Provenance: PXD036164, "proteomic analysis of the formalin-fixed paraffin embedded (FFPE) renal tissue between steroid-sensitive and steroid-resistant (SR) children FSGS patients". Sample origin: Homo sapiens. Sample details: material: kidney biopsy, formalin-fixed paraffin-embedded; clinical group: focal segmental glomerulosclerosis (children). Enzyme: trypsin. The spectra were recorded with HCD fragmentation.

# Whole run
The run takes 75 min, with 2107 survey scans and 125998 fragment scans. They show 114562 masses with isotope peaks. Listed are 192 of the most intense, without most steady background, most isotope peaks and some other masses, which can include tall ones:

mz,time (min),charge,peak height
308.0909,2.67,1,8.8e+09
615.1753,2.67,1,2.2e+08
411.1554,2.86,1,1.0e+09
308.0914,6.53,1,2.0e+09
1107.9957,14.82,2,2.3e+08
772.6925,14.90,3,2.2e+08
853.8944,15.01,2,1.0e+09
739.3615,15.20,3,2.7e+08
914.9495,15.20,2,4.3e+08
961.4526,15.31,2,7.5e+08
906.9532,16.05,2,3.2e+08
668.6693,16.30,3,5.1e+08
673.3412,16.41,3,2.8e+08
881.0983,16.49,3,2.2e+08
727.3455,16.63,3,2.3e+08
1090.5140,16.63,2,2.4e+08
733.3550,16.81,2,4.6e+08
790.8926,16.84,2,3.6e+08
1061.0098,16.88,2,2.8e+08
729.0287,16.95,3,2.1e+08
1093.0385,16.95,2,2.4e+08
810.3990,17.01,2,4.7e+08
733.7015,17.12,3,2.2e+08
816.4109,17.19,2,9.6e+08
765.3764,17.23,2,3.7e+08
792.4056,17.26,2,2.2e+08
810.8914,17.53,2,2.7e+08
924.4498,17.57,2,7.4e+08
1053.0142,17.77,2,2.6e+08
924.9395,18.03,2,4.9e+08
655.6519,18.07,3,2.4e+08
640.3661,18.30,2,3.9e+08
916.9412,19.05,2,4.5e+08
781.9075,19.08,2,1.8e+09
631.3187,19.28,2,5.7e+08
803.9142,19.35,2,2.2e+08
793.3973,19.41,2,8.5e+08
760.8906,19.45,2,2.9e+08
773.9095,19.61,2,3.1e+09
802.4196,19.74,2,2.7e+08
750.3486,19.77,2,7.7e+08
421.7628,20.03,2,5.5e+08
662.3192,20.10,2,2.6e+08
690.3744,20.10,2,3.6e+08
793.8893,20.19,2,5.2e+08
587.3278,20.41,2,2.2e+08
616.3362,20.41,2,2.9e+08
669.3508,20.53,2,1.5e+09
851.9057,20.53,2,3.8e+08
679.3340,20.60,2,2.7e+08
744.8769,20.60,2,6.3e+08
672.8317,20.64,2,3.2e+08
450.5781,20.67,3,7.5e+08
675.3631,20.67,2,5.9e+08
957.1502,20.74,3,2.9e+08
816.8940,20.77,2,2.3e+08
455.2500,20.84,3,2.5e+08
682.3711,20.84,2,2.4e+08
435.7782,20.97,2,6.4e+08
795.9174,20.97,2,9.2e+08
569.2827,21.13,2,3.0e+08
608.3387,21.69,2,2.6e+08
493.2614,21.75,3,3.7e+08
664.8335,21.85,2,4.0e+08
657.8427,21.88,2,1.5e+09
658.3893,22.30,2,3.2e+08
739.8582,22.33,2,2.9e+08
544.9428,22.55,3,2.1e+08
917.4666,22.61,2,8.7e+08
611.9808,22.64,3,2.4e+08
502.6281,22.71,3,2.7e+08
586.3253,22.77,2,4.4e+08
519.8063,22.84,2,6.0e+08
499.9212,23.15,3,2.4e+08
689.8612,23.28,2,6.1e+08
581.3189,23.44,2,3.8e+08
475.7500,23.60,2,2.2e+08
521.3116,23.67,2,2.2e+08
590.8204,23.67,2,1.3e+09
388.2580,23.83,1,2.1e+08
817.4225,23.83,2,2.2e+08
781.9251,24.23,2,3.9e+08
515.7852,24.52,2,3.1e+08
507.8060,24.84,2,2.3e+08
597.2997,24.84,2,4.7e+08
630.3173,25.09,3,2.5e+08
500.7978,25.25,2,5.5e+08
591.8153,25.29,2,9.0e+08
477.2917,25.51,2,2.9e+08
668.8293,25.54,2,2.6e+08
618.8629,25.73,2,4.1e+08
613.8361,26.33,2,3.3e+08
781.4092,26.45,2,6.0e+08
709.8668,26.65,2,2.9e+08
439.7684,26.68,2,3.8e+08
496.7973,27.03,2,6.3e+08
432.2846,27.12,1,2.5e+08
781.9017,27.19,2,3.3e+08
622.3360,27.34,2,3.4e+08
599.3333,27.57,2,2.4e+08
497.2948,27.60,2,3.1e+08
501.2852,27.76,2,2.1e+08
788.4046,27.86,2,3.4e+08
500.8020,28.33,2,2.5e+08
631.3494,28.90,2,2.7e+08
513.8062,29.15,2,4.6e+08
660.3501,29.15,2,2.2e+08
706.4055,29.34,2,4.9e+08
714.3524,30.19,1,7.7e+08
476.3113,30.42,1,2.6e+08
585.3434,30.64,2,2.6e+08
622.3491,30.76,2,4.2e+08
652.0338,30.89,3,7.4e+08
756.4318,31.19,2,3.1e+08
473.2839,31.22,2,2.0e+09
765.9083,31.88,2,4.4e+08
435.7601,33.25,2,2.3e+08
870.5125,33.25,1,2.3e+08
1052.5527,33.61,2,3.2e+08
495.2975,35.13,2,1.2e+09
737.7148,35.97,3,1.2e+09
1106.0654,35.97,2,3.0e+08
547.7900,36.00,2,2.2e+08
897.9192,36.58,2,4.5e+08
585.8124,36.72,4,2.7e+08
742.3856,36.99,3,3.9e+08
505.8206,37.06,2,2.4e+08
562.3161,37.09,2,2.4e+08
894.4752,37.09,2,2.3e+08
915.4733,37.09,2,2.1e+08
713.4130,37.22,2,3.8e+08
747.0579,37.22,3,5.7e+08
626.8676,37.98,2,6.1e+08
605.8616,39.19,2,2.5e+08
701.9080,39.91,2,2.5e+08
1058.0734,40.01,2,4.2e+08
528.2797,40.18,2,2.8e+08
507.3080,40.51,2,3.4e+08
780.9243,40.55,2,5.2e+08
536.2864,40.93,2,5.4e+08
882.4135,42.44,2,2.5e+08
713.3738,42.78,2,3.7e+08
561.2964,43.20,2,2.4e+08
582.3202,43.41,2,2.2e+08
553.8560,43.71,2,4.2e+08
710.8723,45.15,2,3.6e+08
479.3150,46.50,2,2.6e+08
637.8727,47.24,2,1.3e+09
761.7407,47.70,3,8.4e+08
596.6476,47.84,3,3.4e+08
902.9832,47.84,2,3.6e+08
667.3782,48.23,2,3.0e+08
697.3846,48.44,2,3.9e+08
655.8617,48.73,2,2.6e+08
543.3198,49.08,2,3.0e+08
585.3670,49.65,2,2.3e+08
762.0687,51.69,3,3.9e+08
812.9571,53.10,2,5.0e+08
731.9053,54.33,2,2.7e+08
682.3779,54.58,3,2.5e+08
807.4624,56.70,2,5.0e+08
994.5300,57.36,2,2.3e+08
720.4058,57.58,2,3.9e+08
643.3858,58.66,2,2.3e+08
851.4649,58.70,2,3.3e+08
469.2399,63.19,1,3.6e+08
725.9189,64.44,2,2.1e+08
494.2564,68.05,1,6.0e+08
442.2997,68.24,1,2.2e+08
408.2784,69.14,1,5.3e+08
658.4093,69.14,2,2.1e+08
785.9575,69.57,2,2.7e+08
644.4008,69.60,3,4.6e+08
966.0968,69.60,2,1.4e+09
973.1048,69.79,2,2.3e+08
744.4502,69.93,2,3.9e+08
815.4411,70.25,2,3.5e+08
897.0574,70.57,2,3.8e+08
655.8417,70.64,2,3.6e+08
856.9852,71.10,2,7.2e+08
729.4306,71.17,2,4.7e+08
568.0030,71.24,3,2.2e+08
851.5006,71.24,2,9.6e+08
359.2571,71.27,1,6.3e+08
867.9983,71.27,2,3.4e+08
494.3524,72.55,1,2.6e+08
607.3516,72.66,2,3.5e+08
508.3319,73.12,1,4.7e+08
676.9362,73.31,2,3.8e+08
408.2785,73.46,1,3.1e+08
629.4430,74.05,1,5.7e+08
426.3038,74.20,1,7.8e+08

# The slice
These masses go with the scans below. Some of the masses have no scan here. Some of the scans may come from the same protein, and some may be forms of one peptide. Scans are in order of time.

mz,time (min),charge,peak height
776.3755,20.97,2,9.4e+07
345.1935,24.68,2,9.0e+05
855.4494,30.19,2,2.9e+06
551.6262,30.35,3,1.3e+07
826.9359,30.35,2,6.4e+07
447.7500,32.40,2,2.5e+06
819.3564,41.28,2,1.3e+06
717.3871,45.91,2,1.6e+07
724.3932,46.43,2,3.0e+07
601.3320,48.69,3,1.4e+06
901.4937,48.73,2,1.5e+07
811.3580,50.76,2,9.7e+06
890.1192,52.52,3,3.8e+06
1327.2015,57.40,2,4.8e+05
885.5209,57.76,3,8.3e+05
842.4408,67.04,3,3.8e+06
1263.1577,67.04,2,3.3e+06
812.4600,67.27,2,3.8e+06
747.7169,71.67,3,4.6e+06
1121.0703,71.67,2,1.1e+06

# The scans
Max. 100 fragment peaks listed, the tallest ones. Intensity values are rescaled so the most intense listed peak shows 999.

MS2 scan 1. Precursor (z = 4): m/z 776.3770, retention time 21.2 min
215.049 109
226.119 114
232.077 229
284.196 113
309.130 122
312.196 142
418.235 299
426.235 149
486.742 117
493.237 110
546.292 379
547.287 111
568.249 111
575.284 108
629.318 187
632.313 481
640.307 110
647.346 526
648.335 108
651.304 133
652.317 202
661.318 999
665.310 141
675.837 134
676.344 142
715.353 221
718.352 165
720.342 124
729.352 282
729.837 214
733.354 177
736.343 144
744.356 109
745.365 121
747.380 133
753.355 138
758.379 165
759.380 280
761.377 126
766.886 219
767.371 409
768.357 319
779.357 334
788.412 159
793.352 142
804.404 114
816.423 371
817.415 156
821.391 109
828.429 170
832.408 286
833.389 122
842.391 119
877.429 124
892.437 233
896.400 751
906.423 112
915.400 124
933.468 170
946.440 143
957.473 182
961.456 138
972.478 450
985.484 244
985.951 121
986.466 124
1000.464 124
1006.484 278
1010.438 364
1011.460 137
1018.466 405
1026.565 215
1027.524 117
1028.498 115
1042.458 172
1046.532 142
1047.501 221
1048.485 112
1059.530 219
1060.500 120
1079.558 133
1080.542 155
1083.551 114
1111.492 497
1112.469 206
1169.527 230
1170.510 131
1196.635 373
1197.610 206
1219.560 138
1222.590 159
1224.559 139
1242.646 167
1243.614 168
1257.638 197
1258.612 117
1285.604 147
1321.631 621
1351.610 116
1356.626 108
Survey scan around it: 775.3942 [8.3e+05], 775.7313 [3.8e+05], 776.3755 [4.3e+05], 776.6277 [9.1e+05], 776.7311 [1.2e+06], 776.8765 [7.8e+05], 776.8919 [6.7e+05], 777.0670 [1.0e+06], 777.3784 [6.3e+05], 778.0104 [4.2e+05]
Peptide: GAPPPGEPGLSHSGSEQPEQTGLLM[Oxidation]GGASGGAR, 60%
Source protein: Basal cell adhesion molecule (BCAM, P50895), if the peptide is right
Marked peaks:
ion	m/z
y7	575.28
y8	632.31
y9	779.36
y10	892.44
y16^2	759.38
y31^4	744.36
b3	226.12
b16^2	729.35
b17^2	793.35
b19^2	906.42
y9-CH4SO	715.35
b16-H2O^2	720.34
b18-NH3^2	833.39
b20-H2O^2	961.46

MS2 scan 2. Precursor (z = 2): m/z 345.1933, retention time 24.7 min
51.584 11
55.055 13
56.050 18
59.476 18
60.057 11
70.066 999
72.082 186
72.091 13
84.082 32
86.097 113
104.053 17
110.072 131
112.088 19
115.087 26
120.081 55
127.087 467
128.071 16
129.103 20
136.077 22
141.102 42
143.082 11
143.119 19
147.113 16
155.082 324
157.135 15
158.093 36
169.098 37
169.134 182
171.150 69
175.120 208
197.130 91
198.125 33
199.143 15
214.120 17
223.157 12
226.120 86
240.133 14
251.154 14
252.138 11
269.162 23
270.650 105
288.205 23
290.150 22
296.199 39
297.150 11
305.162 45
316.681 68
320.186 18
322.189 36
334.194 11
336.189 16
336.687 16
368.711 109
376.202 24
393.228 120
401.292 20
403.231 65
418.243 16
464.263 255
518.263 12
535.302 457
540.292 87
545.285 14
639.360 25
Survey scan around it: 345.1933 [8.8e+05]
Peptide: GPAAAFR, 99%
Source protein: Transmembrane protein 256 (TMEM256, Q8N2U0)
Marked peaks:
ion	m/z
y1	175.12
y2	322.19
y3	393.23
y4	464.26
y5	535.30
y6^2	316.68
b2	155.08
b3	226.12
y1-NH3	158.09
y2-NH3	305.16
y3-NH3	376.20
a2	127.09
a3	198.13
prec-H2O^2	336.19
AA-CO internal	115.09
PA-CO internal	141.10
AA internal	143.08
PA internal	169.10
AAA internal	214.12
AAF internal	290.15
immonium P	70.07
immonium R-NH3	112.09
immonium F	120.08

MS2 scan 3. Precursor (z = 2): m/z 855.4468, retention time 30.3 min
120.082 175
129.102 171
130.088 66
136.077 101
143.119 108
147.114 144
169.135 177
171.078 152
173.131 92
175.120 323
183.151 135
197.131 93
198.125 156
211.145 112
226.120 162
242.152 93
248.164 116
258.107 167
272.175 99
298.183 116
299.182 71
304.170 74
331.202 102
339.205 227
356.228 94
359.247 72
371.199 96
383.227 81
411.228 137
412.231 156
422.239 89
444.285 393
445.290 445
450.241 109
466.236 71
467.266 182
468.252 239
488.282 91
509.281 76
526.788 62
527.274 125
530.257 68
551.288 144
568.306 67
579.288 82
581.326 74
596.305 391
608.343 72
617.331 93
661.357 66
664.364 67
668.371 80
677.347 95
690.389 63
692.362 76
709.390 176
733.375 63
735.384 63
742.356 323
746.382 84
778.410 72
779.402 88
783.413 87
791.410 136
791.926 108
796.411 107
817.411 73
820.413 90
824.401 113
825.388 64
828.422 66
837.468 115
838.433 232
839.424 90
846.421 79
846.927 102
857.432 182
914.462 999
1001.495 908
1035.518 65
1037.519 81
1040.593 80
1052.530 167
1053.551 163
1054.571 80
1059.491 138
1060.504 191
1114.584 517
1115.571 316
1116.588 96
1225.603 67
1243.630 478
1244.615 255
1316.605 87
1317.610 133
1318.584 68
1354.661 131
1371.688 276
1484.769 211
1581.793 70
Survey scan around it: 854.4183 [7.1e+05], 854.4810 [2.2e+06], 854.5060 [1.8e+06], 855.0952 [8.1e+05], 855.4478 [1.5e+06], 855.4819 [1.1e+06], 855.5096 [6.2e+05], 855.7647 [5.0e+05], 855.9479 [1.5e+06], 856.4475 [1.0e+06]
Peptide: [Carbamidomethyl]-APLQELSPAEEEALR, 80%
Source protein: 4-hydroxy-2-oxoglutarate aldolase, mitochondrial (HOGA1, Q86XE5), if the peptide is right
Marked peaks:
ion	m/z
y1	175.12
y3	359.25
y4	488.28
y5	617.33
y6	746.38
y7	817.41
y8	914.46
y9	1001.50
y10	1114.58
y11	1243.63
y12	1371.69
y13	1484.77
y14	1581.79
y14^2	791.41
b2	226.12
b3	339.21
b4	467.27
b5	596.31
b6	709.39
b7	796.41
y11-H2O	1225.60
y12-NH3	1354.66
y12-H2O^2	677.35
b4-NH3	450.24
b5-NH3	579.29
b6-NH3	692.36
b7-H2O	778.41
b7-NH3	779.40
a2	198.13
prec-NH3^2	846.93
PL-CO internal	183.15
PL internal	211.15
LQ internal	242.15
PLQE internal	468.25
PLQELS internal	668.37

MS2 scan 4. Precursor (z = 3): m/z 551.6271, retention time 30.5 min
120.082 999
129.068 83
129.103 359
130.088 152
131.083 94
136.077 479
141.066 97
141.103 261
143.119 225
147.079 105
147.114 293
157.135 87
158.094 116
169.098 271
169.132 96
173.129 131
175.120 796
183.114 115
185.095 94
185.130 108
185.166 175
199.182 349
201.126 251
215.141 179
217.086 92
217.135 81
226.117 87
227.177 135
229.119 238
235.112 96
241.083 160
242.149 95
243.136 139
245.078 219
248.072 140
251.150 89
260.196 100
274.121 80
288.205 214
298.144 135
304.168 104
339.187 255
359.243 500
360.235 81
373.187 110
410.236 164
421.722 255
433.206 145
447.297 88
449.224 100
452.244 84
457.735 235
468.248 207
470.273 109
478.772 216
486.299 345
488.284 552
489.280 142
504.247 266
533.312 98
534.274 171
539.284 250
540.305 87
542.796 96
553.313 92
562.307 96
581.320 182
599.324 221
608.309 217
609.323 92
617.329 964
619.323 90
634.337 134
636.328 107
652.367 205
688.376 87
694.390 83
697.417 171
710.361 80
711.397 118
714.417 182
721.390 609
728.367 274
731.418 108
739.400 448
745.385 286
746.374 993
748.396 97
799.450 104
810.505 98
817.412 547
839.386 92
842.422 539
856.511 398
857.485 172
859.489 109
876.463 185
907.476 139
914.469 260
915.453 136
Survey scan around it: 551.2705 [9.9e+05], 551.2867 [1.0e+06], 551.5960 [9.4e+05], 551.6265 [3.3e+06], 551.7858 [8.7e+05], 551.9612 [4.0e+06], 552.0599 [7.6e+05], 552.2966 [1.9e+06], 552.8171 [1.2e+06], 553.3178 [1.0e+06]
Peptide: APLQELSPAEEEALR, 99%
Source protein: 4-hydroxy-2-oxoglutarate aldolase, mitochondrial (HOGA1, Q86XE5)
Marked peaks:
ion	m/z
y1	175.12
y2	288.21
y3	359.24
y4	488.28
y5	617.33
y6	746.37
y7	817.41
y8	914.47
y8^2	457.74
b2	169.10
b4	410.24
b5	539.28
b6	652.37
b7	739.40
y1-NH3	158.09
y4-H2O	470.27
y5-H2O	599.32
y6-H2O	728.37
y8-NH3^2	449.22
b7-H2O	721.39
a2	141.10
PLQE internal	468.25

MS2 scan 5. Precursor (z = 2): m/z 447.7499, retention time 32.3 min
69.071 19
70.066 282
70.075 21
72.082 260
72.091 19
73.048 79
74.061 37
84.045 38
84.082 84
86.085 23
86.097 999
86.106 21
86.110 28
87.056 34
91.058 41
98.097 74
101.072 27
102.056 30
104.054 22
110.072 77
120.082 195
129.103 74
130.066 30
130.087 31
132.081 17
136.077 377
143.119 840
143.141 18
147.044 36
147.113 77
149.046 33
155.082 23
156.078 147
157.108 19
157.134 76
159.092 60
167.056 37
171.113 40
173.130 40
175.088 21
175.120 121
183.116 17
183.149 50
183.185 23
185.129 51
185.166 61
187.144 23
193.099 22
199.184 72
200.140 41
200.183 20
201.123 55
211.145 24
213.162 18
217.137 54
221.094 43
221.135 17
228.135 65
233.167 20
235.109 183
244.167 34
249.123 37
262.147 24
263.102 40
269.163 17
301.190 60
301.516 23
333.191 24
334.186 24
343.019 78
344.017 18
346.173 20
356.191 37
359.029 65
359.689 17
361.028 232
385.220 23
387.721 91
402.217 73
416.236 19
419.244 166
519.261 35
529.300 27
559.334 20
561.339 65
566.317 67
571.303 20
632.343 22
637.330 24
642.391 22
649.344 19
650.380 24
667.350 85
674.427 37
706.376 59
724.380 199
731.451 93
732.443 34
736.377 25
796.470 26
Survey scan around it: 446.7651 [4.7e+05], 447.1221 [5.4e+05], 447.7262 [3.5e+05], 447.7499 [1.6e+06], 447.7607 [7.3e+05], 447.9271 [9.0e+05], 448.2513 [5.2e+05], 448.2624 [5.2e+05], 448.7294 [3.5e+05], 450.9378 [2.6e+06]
Peptide: [Carbamidomethyl]-LGTFPFR, 85%
Source protein: 4-hydroxy-2-oxoglutarate aldolase, mitochondrial (HOGA1, Q86XE5)
Marked peaks:
ion	m/z
y1	175.12
y3	419.24
y4	566.32
y5	667.35
y5^2	334.19
y6	724.38
b1	171.11
b2	228.14
y1-H2O	157.11
y3-NH3	402.22
y5-H2O	649.34
y6-H2O	706.38
a1	143.12
a2	200.14
a3	301.19
TF internal	249.12
immonium P	70.07
immonium T	74.06
immonium L/I	86.10
immonium F	120.08

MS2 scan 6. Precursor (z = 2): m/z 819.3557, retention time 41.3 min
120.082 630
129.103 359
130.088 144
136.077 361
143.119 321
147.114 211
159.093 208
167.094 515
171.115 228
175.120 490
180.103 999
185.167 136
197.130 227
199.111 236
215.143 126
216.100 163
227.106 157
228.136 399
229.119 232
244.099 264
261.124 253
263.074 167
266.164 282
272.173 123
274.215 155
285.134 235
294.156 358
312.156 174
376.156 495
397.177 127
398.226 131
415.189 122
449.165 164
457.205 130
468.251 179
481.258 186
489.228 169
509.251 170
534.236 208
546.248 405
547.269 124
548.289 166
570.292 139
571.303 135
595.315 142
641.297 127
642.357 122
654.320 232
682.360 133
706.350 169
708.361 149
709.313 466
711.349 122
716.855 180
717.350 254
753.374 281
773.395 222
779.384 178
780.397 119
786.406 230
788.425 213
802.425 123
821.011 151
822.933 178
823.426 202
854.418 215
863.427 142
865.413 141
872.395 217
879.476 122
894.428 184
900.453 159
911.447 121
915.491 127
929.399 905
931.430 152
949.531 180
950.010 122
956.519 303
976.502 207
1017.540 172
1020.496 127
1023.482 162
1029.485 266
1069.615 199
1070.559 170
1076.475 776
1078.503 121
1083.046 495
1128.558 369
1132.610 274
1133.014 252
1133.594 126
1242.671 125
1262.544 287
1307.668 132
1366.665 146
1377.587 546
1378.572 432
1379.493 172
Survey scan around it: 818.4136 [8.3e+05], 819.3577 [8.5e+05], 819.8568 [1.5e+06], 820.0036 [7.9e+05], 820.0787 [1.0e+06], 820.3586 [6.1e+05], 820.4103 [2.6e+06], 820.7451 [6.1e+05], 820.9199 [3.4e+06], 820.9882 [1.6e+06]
Peptide: IM[Oxidation]DWFGYYGGPC[Carbamidomethyl]R, 99%
Source protein: 4-hydroxy-2-oxoglutarate aldolase, mitochondrial (HOGA1, Q86XE5)
Marked peaks:
ion	m/z
y1	175.12
y4	489.23
y5	546.25
y9	1076.48
y10	1262.54
y11	1377.59
b2	261.12
b3	376.16
b5	709.31
b7	929.40
b2-CH4SO	197.13
b3-CH4SO	312.16
immonium F	120.08
immonium Y	136.08
immonium W	159.09

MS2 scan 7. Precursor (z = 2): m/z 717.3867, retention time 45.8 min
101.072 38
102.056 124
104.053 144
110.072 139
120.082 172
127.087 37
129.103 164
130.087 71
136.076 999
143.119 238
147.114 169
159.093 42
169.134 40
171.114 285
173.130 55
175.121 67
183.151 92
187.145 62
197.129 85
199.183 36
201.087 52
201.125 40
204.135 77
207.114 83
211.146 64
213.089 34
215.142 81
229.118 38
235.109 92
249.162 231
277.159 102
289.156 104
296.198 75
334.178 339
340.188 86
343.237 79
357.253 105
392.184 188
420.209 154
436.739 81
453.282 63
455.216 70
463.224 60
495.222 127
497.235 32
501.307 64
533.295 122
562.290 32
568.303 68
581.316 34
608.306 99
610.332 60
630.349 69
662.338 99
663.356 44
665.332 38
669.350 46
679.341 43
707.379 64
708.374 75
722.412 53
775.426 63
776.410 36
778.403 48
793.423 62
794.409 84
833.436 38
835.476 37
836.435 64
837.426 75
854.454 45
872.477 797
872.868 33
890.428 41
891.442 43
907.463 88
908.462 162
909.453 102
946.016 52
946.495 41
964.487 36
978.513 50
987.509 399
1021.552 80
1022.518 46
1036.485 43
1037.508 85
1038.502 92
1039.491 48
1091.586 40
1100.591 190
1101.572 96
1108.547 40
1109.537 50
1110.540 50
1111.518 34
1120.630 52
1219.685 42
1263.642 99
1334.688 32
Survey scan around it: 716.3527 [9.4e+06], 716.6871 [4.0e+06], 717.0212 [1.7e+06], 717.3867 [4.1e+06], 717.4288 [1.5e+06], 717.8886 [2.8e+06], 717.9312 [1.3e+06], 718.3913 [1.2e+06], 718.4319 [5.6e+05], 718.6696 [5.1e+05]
Peptide: VAYLDPLELSEGK, 99%
Source protein: Basal cell adhesion molecule (BCAM, P50895)
Marked peaks:
ion	m/z
y1	147.11
y2	204.14
y4	420.21
y5	533.30
y6	662.34
y7	775.43
y8	872.48
y8^2	436.74
y9	987.51
y10	1100.59
y11	1263.64
y12	1334.69
b2	171.11
b3	334.18
b5	562.29
y1-H2O	129.10
y1-NH3	130.09
a2	143.12
prec-H2O^2	708.37
LS-CO internal	173.13
PL-CO internal	183.15
LS internal	201.13
AY-CO internal	207.11
PL internal	211.15
DP internal	213.09
LD internal	229.12
AY internal	235.11
PLE internal	340.19
YLD internal	392.18
DPLE internal	455.22
AYLD internal	463.22
PLELSE internal	669.35
immonium E	102.06
immonium Y	136.08

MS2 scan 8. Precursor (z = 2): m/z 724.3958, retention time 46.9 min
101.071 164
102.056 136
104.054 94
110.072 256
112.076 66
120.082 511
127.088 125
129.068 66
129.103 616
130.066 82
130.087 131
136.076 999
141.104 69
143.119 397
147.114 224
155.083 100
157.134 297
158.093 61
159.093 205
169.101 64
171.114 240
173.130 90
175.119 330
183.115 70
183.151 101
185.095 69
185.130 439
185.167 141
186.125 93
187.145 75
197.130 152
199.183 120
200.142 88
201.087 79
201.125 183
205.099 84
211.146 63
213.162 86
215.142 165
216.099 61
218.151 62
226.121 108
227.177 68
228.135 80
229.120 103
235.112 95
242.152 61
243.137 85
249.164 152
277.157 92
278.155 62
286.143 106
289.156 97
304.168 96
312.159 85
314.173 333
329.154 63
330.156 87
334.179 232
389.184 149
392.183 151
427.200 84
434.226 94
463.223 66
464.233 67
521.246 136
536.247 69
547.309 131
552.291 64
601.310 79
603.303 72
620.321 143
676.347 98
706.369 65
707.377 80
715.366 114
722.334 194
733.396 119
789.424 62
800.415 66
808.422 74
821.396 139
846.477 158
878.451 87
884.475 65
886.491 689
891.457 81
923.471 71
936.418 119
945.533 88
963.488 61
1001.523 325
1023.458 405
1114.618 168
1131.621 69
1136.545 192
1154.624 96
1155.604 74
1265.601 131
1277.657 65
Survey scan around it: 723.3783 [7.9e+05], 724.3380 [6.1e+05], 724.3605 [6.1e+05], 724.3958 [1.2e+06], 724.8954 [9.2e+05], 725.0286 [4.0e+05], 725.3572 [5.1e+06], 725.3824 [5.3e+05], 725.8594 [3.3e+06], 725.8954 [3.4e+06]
Compared with scan 7, the neutral mass is about 14.02 Da heavier. The peaks in common include that scan's b2, b3 and y1. Shifted by that mass: that scan's y4 to 434.23, y5 to 547.31, y6 to 676.35, y8 to 886.49, y9 to 1001.52.
Peptide: VAYLDPLELSE[Methyl]GK, 55%
Source protein: Basal cell adhesion molecule (BCAM, P50895), if the peptide is right
Marked peaks:
ion	m/z
y1	147.11
y4	434.23
y5	547.31
y6	676.35
y7	789.42
y8	886.49
y9	1001.52
y10	1114.62
y11	1277.66
b2	171.11
b3	334.18
y1-H2O	129.10
y1-NH3	130.09
y2-H2O	186.13
a2	143.12
YLD internal	392.18
AYLD internal	463.22
immonium E	102.06
immonium Y	136.08

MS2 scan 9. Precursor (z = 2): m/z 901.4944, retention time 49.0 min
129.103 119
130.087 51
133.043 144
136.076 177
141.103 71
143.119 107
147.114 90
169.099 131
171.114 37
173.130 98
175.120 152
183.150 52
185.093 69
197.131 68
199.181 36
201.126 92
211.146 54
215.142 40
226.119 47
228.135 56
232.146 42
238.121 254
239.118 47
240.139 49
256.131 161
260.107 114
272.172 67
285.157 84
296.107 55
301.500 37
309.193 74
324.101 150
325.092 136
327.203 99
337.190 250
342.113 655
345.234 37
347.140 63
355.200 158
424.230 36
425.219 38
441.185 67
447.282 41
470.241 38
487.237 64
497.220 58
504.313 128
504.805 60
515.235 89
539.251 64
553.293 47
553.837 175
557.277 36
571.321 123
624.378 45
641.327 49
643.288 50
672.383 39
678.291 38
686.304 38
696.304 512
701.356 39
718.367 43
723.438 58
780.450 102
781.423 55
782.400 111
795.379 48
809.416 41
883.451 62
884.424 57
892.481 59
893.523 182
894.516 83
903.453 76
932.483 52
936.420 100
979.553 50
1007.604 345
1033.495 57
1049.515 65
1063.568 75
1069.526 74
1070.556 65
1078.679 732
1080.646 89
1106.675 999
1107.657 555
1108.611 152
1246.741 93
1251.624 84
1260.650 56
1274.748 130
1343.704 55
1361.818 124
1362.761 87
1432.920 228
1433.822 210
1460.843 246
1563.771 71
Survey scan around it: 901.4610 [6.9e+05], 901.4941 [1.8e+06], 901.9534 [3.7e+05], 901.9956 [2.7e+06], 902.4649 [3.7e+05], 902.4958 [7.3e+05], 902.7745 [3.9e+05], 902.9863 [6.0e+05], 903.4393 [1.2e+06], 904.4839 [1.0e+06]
Peptide: RPLVASVGLNVPASVC[Carbamidomethyl]Y, 99%
Source protein: Cytochrome b-c1 complex subunit Rieske, mitochondrial (UQCRFS1, P47985) (or a close relative)
Marked peaks:
ion	m/z
y2	342.11
y3	441.19
y6	696.30
y7	795.38
b6	624.38
b7	723.44
b9^2	447.28
b10	1007.60
b10^2	504.31
b11	1106.68
b11^2	553.84
b13	1274.75
b15	1460.84
y2-H2O	324.10
y6-H2O	678.29
b14-H2O^2	672.38
a11	1078.68
prec-H2O^2	892.48
PAS-H2O internal	238.12
PAS internal	256.13
GLN internal	285.16
LNV internal	327.20
SVC[Carbamidomethyl] internal	347.14
VPAS internal	355.20
immonium C(cam)	133.04
immonium Y	136.08

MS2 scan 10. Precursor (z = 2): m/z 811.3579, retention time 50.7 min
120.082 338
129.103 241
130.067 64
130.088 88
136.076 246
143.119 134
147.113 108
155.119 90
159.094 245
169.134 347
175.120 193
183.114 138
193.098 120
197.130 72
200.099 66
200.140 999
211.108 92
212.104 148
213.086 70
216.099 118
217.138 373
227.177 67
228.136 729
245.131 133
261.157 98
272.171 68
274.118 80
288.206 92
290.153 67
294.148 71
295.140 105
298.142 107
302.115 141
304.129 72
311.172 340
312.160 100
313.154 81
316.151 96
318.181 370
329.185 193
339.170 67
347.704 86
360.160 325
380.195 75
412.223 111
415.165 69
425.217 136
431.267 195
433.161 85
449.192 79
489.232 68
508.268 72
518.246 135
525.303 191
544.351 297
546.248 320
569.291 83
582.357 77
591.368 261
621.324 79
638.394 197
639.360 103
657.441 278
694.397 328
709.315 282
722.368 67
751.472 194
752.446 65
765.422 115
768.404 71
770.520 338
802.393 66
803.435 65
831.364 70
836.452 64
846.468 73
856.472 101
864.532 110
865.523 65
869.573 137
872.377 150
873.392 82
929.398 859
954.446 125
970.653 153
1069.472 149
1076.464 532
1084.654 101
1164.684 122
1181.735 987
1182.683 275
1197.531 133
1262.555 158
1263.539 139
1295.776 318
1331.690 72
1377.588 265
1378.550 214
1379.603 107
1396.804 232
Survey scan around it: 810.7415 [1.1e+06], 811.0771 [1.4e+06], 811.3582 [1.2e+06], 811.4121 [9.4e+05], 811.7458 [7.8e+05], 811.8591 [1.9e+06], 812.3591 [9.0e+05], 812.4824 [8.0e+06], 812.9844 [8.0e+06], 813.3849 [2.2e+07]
Against scan 6, this peptide measures about 16.00 Da lighter. Recurring here: scan 6's y1, y4, y10 and y11. Moved by the same mass: scan 6's b2 to 245.13, b3 to 360.16.
Peptide: IMDWFGYYGGPC[Carbamidomethyl]R, 99%
Source protein: 4-hydroxy-2-oxoglutarate aldolase, mitochondrial (HOGA1, Q86XE5)
Marked peaks:
ion	m/z
y1	175.12
y4	489.23
y6	709.32
y7	872.38
y8	929.40
y10	1262.56
y11	1377.59
b2	245.13
b3	360.16
b4	546.25
b8	1076.46
a2	217.14
a4	518.25
GGP internal	212.10
immonium F	120.08
immonium Y	136.08
immonium W	159.09

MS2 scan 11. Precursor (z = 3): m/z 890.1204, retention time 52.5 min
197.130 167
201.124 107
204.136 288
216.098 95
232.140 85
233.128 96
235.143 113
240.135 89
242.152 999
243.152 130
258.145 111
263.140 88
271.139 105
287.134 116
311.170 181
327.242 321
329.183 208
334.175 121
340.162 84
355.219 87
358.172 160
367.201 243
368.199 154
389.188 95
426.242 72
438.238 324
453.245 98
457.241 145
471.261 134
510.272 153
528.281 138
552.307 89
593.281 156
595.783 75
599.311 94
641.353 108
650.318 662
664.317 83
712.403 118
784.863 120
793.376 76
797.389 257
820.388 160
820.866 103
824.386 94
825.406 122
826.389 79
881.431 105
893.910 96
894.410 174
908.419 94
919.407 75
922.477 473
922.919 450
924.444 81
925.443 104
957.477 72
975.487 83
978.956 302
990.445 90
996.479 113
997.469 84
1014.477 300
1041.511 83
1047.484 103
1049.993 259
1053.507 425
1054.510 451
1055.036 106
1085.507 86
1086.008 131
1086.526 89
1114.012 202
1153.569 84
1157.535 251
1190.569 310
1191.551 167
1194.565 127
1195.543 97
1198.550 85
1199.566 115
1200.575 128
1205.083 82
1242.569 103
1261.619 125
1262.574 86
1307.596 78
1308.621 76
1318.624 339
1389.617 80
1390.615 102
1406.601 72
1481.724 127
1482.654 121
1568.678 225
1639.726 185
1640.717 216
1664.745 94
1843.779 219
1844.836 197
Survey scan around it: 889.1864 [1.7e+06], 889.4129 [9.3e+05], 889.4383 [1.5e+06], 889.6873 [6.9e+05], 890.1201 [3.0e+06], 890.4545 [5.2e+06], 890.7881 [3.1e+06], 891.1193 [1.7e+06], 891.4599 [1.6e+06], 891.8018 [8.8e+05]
Peptide: LGALSGAAALGFASYGAHGAQFPDAYGK, 99%
Source protein: Transmembrane protein 256 (TMEM256, Q8N2U0)
Marked peaks:
ion	m/z
y2	204.14
y3	367.20
y4	438.24
y6	650.32
y7	797.39
y8	925.44
y9	996.48
y10	1053.51
y11	1190.57
y11^2	595.78
y12	1261.62
y13	1318.62
y15^2	784.86
y16	1639.73
y16^2	820.39
y17^2	893.91
y19^2	978.96
y20^2	1014.48
y21^2	1049.99
y22^2	1085.51
y23^2	1114.01
y24^2	1157.54
b3	242.15
b8	641.35
b9	712.40
y8-NH3	908.42
y25-H2O^2	1205.08
b7-H2O	552.31
LS internal	201.12
SGA internal	216.10
LSG-H2O internal	240.14
LSG internal	258.15
GAAA internal	271.14
SGAA internal	287.13
GALS internal	329.18
y17^2 13C	894.41
y10 13C	1054.51
y22^2 13C	1086.01
y16 13C	1640.72

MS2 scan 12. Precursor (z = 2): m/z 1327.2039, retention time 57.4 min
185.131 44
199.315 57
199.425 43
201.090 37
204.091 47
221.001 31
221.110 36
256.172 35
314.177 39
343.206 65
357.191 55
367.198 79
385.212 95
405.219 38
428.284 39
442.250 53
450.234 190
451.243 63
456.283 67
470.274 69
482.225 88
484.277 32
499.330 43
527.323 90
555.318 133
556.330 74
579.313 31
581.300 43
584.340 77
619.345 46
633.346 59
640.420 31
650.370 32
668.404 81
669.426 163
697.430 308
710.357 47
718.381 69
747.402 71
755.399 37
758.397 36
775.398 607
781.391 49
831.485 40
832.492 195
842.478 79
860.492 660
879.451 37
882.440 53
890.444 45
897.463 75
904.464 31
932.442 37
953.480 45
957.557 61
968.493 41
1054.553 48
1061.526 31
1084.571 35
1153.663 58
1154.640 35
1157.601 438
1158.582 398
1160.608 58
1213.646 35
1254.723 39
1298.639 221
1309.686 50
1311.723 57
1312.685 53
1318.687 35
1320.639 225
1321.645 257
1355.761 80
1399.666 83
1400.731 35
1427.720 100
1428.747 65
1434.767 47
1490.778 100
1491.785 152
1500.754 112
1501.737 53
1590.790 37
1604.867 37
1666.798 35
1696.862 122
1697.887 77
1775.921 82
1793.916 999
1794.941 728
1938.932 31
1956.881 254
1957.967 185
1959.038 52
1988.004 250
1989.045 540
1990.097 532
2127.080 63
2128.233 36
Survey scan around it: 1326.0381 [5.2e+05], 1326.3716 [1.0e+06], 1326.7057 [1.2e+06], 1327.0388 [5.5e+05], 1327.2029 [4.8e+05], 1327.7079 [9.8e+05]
Peptide: KVDIAGIYPPVTTPFTATAEVDYGK, 99%
Source protein: 4-hydroxy-2-oxoglutarate aldolase, mitochondrial (HOGA1, Q86XE5)
Marked peaks:
ion	m/z
y3	367.20
y4	482.23
y5	581.30
y7	781.39
y8	882.44
y9	953.48
y12	1298.64
y13	1399.67
y14	1500.75
y16	1696.86
y17	1793.92
y17^2	897.46
y20	2127.08
b3	343.21
b4	456.28
b5	527.32
b6	584.34
b7	697.43
b8	860.49
b9	957.56
b11	1153.66
b12	1254.72
b13	1355.76
y17-H2O	1775.92
y18-H2O	1938.93
b8-H2O	842.48
b12-NH3^2	619.35
b14-NH3^2	718.38
a5	499.33
prec-NH3^2	1318.69
AGIY internal	405.22

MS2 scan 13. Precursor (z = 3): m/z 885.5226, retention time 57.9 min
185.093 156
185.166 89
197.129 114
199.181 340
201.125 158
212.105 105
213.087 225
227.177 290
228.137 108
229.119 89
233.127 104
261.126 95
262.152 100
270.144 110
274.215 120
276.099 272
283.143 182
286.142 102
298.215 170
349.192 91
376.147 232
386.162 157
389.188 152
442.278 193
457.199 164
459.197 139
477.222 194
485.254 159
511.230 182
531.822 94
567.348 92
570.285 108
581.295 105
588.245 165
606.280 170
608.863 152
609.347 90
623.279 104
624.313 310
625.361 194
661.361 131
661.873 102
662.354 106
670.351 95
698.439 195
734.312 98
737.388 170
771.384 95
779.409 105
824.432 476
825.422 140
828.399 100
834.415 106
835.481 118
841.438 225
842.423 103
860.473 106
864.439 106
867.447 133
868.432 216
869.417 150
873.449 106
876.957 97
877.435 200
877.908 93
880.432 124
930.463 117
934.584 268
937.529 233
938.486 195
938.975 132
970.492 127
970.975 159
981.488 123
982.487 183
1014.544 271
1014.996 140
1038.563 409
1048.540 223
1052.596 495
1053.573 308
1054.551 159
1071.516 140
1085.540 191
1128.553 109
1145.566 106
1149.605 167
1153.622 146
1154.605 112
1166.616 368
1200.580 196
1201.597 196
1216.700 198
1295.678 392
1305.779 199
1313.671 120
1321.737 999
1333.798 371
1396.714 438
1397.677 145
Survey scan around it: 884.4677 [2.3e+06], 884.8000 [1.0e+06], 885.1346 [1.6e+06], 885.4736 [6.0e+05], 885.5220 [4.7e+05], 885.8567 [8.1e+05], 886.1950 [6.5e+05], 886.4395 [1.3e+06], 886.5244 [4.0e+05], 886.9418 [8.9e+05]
Peptide: no peptide assigned

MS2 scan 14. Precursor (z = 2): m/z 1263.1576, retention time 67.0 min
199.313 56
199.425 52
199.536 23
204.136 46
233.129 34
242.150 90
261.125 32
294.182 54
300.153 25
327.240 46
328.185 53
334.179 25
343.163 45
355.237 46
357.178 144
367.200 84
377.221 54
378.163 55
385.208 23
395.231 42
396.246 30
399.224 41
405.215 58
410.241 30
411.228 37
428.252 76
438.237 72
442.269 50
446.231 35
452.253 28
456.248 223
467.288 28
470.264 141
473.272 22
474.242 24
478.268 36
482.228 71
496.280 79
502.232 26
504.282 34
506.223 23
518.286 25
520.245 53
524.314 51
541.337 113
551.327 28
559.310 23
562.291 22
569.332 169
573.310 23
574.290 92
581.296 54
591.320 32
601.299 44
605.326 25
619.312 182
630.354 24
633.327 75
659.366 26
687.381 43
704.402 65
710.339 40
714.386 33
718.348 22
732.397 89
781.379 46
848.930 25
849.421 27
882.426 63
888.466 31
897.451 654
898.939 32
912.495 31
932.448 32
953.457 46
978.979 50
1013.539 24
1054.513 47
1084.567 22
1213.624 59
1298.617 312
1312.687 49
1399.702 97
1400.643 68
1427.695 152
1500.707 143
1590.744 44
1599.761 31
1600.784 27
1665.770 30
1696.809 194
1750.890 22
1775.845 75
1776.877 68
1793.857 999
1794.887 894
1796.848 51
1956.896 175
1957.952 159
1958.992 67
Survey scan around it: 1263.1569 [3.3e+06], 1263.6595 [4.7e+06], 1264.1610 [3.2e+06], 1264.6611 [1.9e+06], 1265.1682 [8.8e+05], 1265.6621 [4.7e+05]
Compared with scan 12, the neutral mass is about 128.09 Da lighter. Shared peaks include scan 12's y3, y4, y5, y7, y8, y12 and y17^2. Shifted by that mass: scan 12's b4 to 328.19 (b3 here), b5 to 399.22 (b4 here), b6 to 456.25 (b5 here), b7 to 569.33 (b6 here), b8 to 732.40 (b7 here).
Peptide: VDIAGIYPPVTTPFTATAEVDYGK, 99%
Source protein: 4-hydroxy-2-oxoglutarate aldolase, mitochondrial (HOGA1, Q86XE5)
Marked peaks:
ion	m/z
y2	204.14
y3	367.20
y4	482.23
y5	581.30
y6	710.34
y7	781.38
y8	882.43
y9	953.46
y10	1054.51
y12	1298.62
y13	1399.70
y14	1500.71
y16^2	848.93
y17^2	897.45
y18^2	978.98
y23^2	1213.62
b3	328.19
b4	399.22
b5	456.25
b6	569.33
b7	732.40
y17-NH3	1776.88
b5-H2O	438.24
b6-H2O	551.33
b7-H2O	714.39
a5	428.25
a6	541.34
a7	704.40
IAG internal	242.15
PPV internal	294.18
GIY internal	334.18
IAGI internal	355.24
DIAG internal	357.18
PPVT internal	395.23
AGIY internal	405.22
PPVTT internal	496.28

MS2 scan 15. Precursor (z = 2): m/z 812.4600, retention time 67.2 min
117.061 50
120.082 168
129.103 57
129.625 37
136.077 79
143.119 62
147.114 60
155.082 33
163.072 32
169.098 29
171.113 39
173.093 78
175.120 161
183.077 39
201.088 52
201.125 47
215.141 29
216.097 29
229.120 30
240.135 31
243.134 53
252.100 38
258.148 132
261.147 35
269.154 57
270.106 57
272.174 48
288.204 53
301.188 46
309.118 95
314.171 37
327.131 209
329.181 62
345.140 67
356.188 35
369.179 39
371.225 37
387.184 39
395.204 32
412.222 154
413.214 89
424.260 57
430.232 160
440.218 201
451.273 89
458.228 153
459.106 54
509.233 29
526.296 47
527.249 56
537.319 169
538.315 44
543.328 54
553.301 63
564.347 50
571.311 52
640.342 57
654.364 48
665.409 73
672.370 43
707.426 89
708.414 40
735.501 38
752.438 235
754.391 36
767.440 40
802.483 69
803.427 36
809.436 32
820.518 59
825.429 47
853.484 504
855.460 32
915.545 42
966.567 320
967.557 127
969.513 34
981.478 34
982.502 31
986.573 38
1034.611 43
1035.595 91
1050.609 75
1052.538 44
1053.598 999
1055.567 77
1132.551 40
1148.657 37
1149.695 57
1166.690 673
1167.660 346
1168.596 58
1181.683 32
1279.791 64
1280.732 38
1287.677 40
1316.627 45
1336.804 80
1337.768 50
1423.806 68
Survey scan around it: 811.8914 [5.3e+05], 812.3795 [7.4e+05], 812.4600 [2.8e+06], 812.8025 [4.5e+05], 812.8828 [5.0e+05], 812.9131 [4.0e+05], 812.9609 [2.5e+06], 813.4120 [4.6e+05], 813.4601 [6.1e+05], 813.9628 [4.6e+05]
Peptide: EASGLLSLTSTLYLR, 99%
Source protein: Basal cell adhesion molecule (BCAM, P50895)
Marked peaks:
ion	m/z
y1	175.12
y2	288.20
y3	451.27
y4	564.35
y5	665.41
y6	752.44
y7	853.48
y8	966.57
y9	1053.60
y10	1166.69
y11	1279.79
y12	1336.80
y13	1423.81
b2	201.09
b4	345.14
b5	458.23
b6	571.31
y9-H2O	1035.60
y10-H2O	1148.66
b2-H2O	183.08
b3-H2O	270.11
b4-H2O	327.13
b5-H2O	440.22
b6-H2O	553.30
b7-H2O	640.34
a2	173.09
a5	430.23
GL-CO internal	143.12
GL internal	171.11
LS internal	201.13
LT internal	215.14
ASG internal	216.10
SGL-H2O internal	240.14
SGL internal	258.15
ASGL internal	329.18
immonium Y	136.08

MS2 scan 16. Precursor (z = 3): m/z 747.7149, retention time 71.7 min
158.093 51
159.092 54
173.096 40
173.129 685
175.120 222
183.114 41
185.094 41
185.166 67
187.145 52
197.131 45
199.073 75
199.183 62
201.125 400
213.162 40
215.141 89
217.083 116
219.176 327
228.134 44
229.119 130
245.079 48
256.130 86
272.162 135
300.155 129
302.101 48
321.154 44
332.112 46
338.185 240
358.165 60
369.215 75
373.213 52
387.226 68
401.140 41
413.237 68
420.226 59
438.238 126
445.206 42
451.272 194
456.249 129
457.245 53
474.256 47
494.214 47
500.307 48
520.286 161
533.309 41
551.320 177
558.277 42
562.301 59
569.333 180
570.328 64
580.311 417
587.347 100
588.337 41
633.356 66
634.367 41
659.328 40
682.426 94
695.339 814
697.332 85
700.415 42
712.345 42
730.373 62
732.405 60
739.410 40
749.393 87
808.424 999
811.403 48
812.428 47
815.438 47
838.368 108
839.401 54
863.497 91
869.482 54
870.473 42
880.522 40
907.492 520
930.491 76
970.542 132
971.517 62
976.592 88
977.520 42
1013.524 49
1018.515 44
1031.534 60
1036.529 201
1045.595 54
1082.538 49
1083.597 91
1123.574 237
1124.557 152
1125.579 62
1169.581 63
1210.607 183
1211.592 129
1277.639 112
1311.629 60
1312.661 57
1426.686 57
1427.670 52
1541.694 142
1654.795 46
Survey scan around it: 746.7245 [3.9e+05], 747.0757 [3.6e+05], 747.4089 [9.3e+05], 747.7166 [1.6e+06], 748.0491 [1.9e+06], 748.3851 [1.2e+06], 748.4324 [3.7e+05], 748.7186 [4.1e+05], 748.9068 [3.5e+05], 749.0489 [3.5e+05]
Peptide: SIATTLIDDTSSEVLDELYR, 99%
Source protein: Tumor necrosis factor alpha-induced protein 8 (TNFAIP8, O95379)
Marked peaks:
ion	m/z
y1	175.12
y2	338.19
y3	451.27
y4	580.31
y5	695.34
y6	808.42
y7	907.49
y8	1036.53
y9	1123.57
y10	1210.61
y11	1311.63
y12	1426.69
y13	1541.69
y14	1654.80
b2	201.13
b3	272.16
b4	373.21
b5	474.26
b6	587.35
b7	700.42
b8	815.44
b9	930.49
b10	1031.53
y1-NH3	158.09
y2-NH3	321.15
y4-H2O	562.30
y8-H2O	1018.52
b2-H2O	183.11
b5-H2O	456.25
b6-H2O	569.33
b7-H2O	682.43
b10-H2O	1013.52
a2	173.13
VL-CO internal	185.17
TL-CO internal	187.15
TL-H2O internal	197.13
DT-H2O internal	199.07
VL internal	213.16
TL internal	215.14
DT internal	217.08
ID internal	229.12
DE internal	245.08
DDT internal	332.11
LDE internal	358.17
IATT internal	387.23

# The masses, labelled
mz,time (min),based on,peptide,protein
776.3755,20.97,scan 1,GAPPPGEPGLSHSGSEQPEQTGLLM[Oxidation]GGASGGAR (uncertain),"BCAM, if the peptide is right"
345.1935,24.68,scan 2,GPAAAFR,TMEM256
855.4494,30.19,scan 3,[Carbamidomethyl]-APLQELSPAEEEALR (uncertain),"HOGA1, if the peptide is right"
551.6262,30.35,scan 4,APLQELSPAEEEALR,HOGA1
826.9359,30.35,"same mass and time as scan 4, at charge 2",APLQELSPAEEEALR,HOGA1
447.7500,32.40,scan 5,[Carbamidomethyl]-LGTFPFR,HOGA1
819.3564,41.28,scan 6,IM[Oxidation]DWFGYYGGPC[Carbamidomethyl]R,HOGA1
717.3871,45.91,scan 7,VAYLDPLELSEGK,BCAM
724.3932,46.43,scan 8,VAYLDPLELSE[Methyl]GK (uncertain),"BCAM, if the peptide is right"
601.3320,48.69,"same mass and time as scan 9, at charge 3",RPLVASVGLNVPASVC[Carbamidomethyl]Y,UQCRFS1 (or a close relative)
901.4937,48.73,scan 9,RPLVASVGLNVPASVC[Carbamidomethyl]Y,UQCRFS1 (or a close relative)
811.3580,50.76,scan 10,IMDWFGYYGGPC[Carbamidomethyl]R,HOGA1
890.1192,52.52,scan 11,LGALSGAAALGFASYGAHGAQFPDAYGK,TMEM256
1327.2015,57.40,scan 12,KVDIAGIYPPVTTPFTATAEVDYGK,HOGA1
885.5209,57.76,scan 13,unknown,-
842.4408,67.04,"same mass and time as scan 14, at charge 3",VDIAGIYPPVTTPFTATAEVDYGK,HOGA1
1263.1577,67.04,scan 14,VDIAGIYPPVTTPFTATAEVDYGK,HOGA1
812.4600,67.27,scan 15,EASGLLSLTSTLYLR,BCAM
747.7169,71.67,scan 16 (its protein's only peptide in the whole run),SIATTLIDDTSSEVLDELYR,TNFAIP8 (rests on one peptide)
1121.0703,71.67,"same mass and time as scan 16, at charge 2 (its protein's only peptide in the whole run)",SIATTLIDDTSSEVLDELYR,TNFAIP8 (rests on one peptide)

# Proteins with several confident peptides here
- Scans 2 and 11: 2 peptides of Transmembrane protein 256 (TMEM256, Q8N2U0). These scans cover residues 3-9 and 11-38 of its 113 residues.
- Scans 4, 5, 6, 10, 12 and 14: 5 peptides of 4-hydroxy-2-oxoglutarate aldolase, mitochondrial (HOGA1, Q86XE5). These scans cover residues 32-56, 64-70 and 291-318 of its 327 residues. Scan 3 may belong here too.
- Scans 7 and 15: 2 peptides of Basal cell adhesion molecule (BCAM, P50895). These scans cover residues 211-225 and 358-370 of its 628 residues. Scans 1 and 8 may belong here too.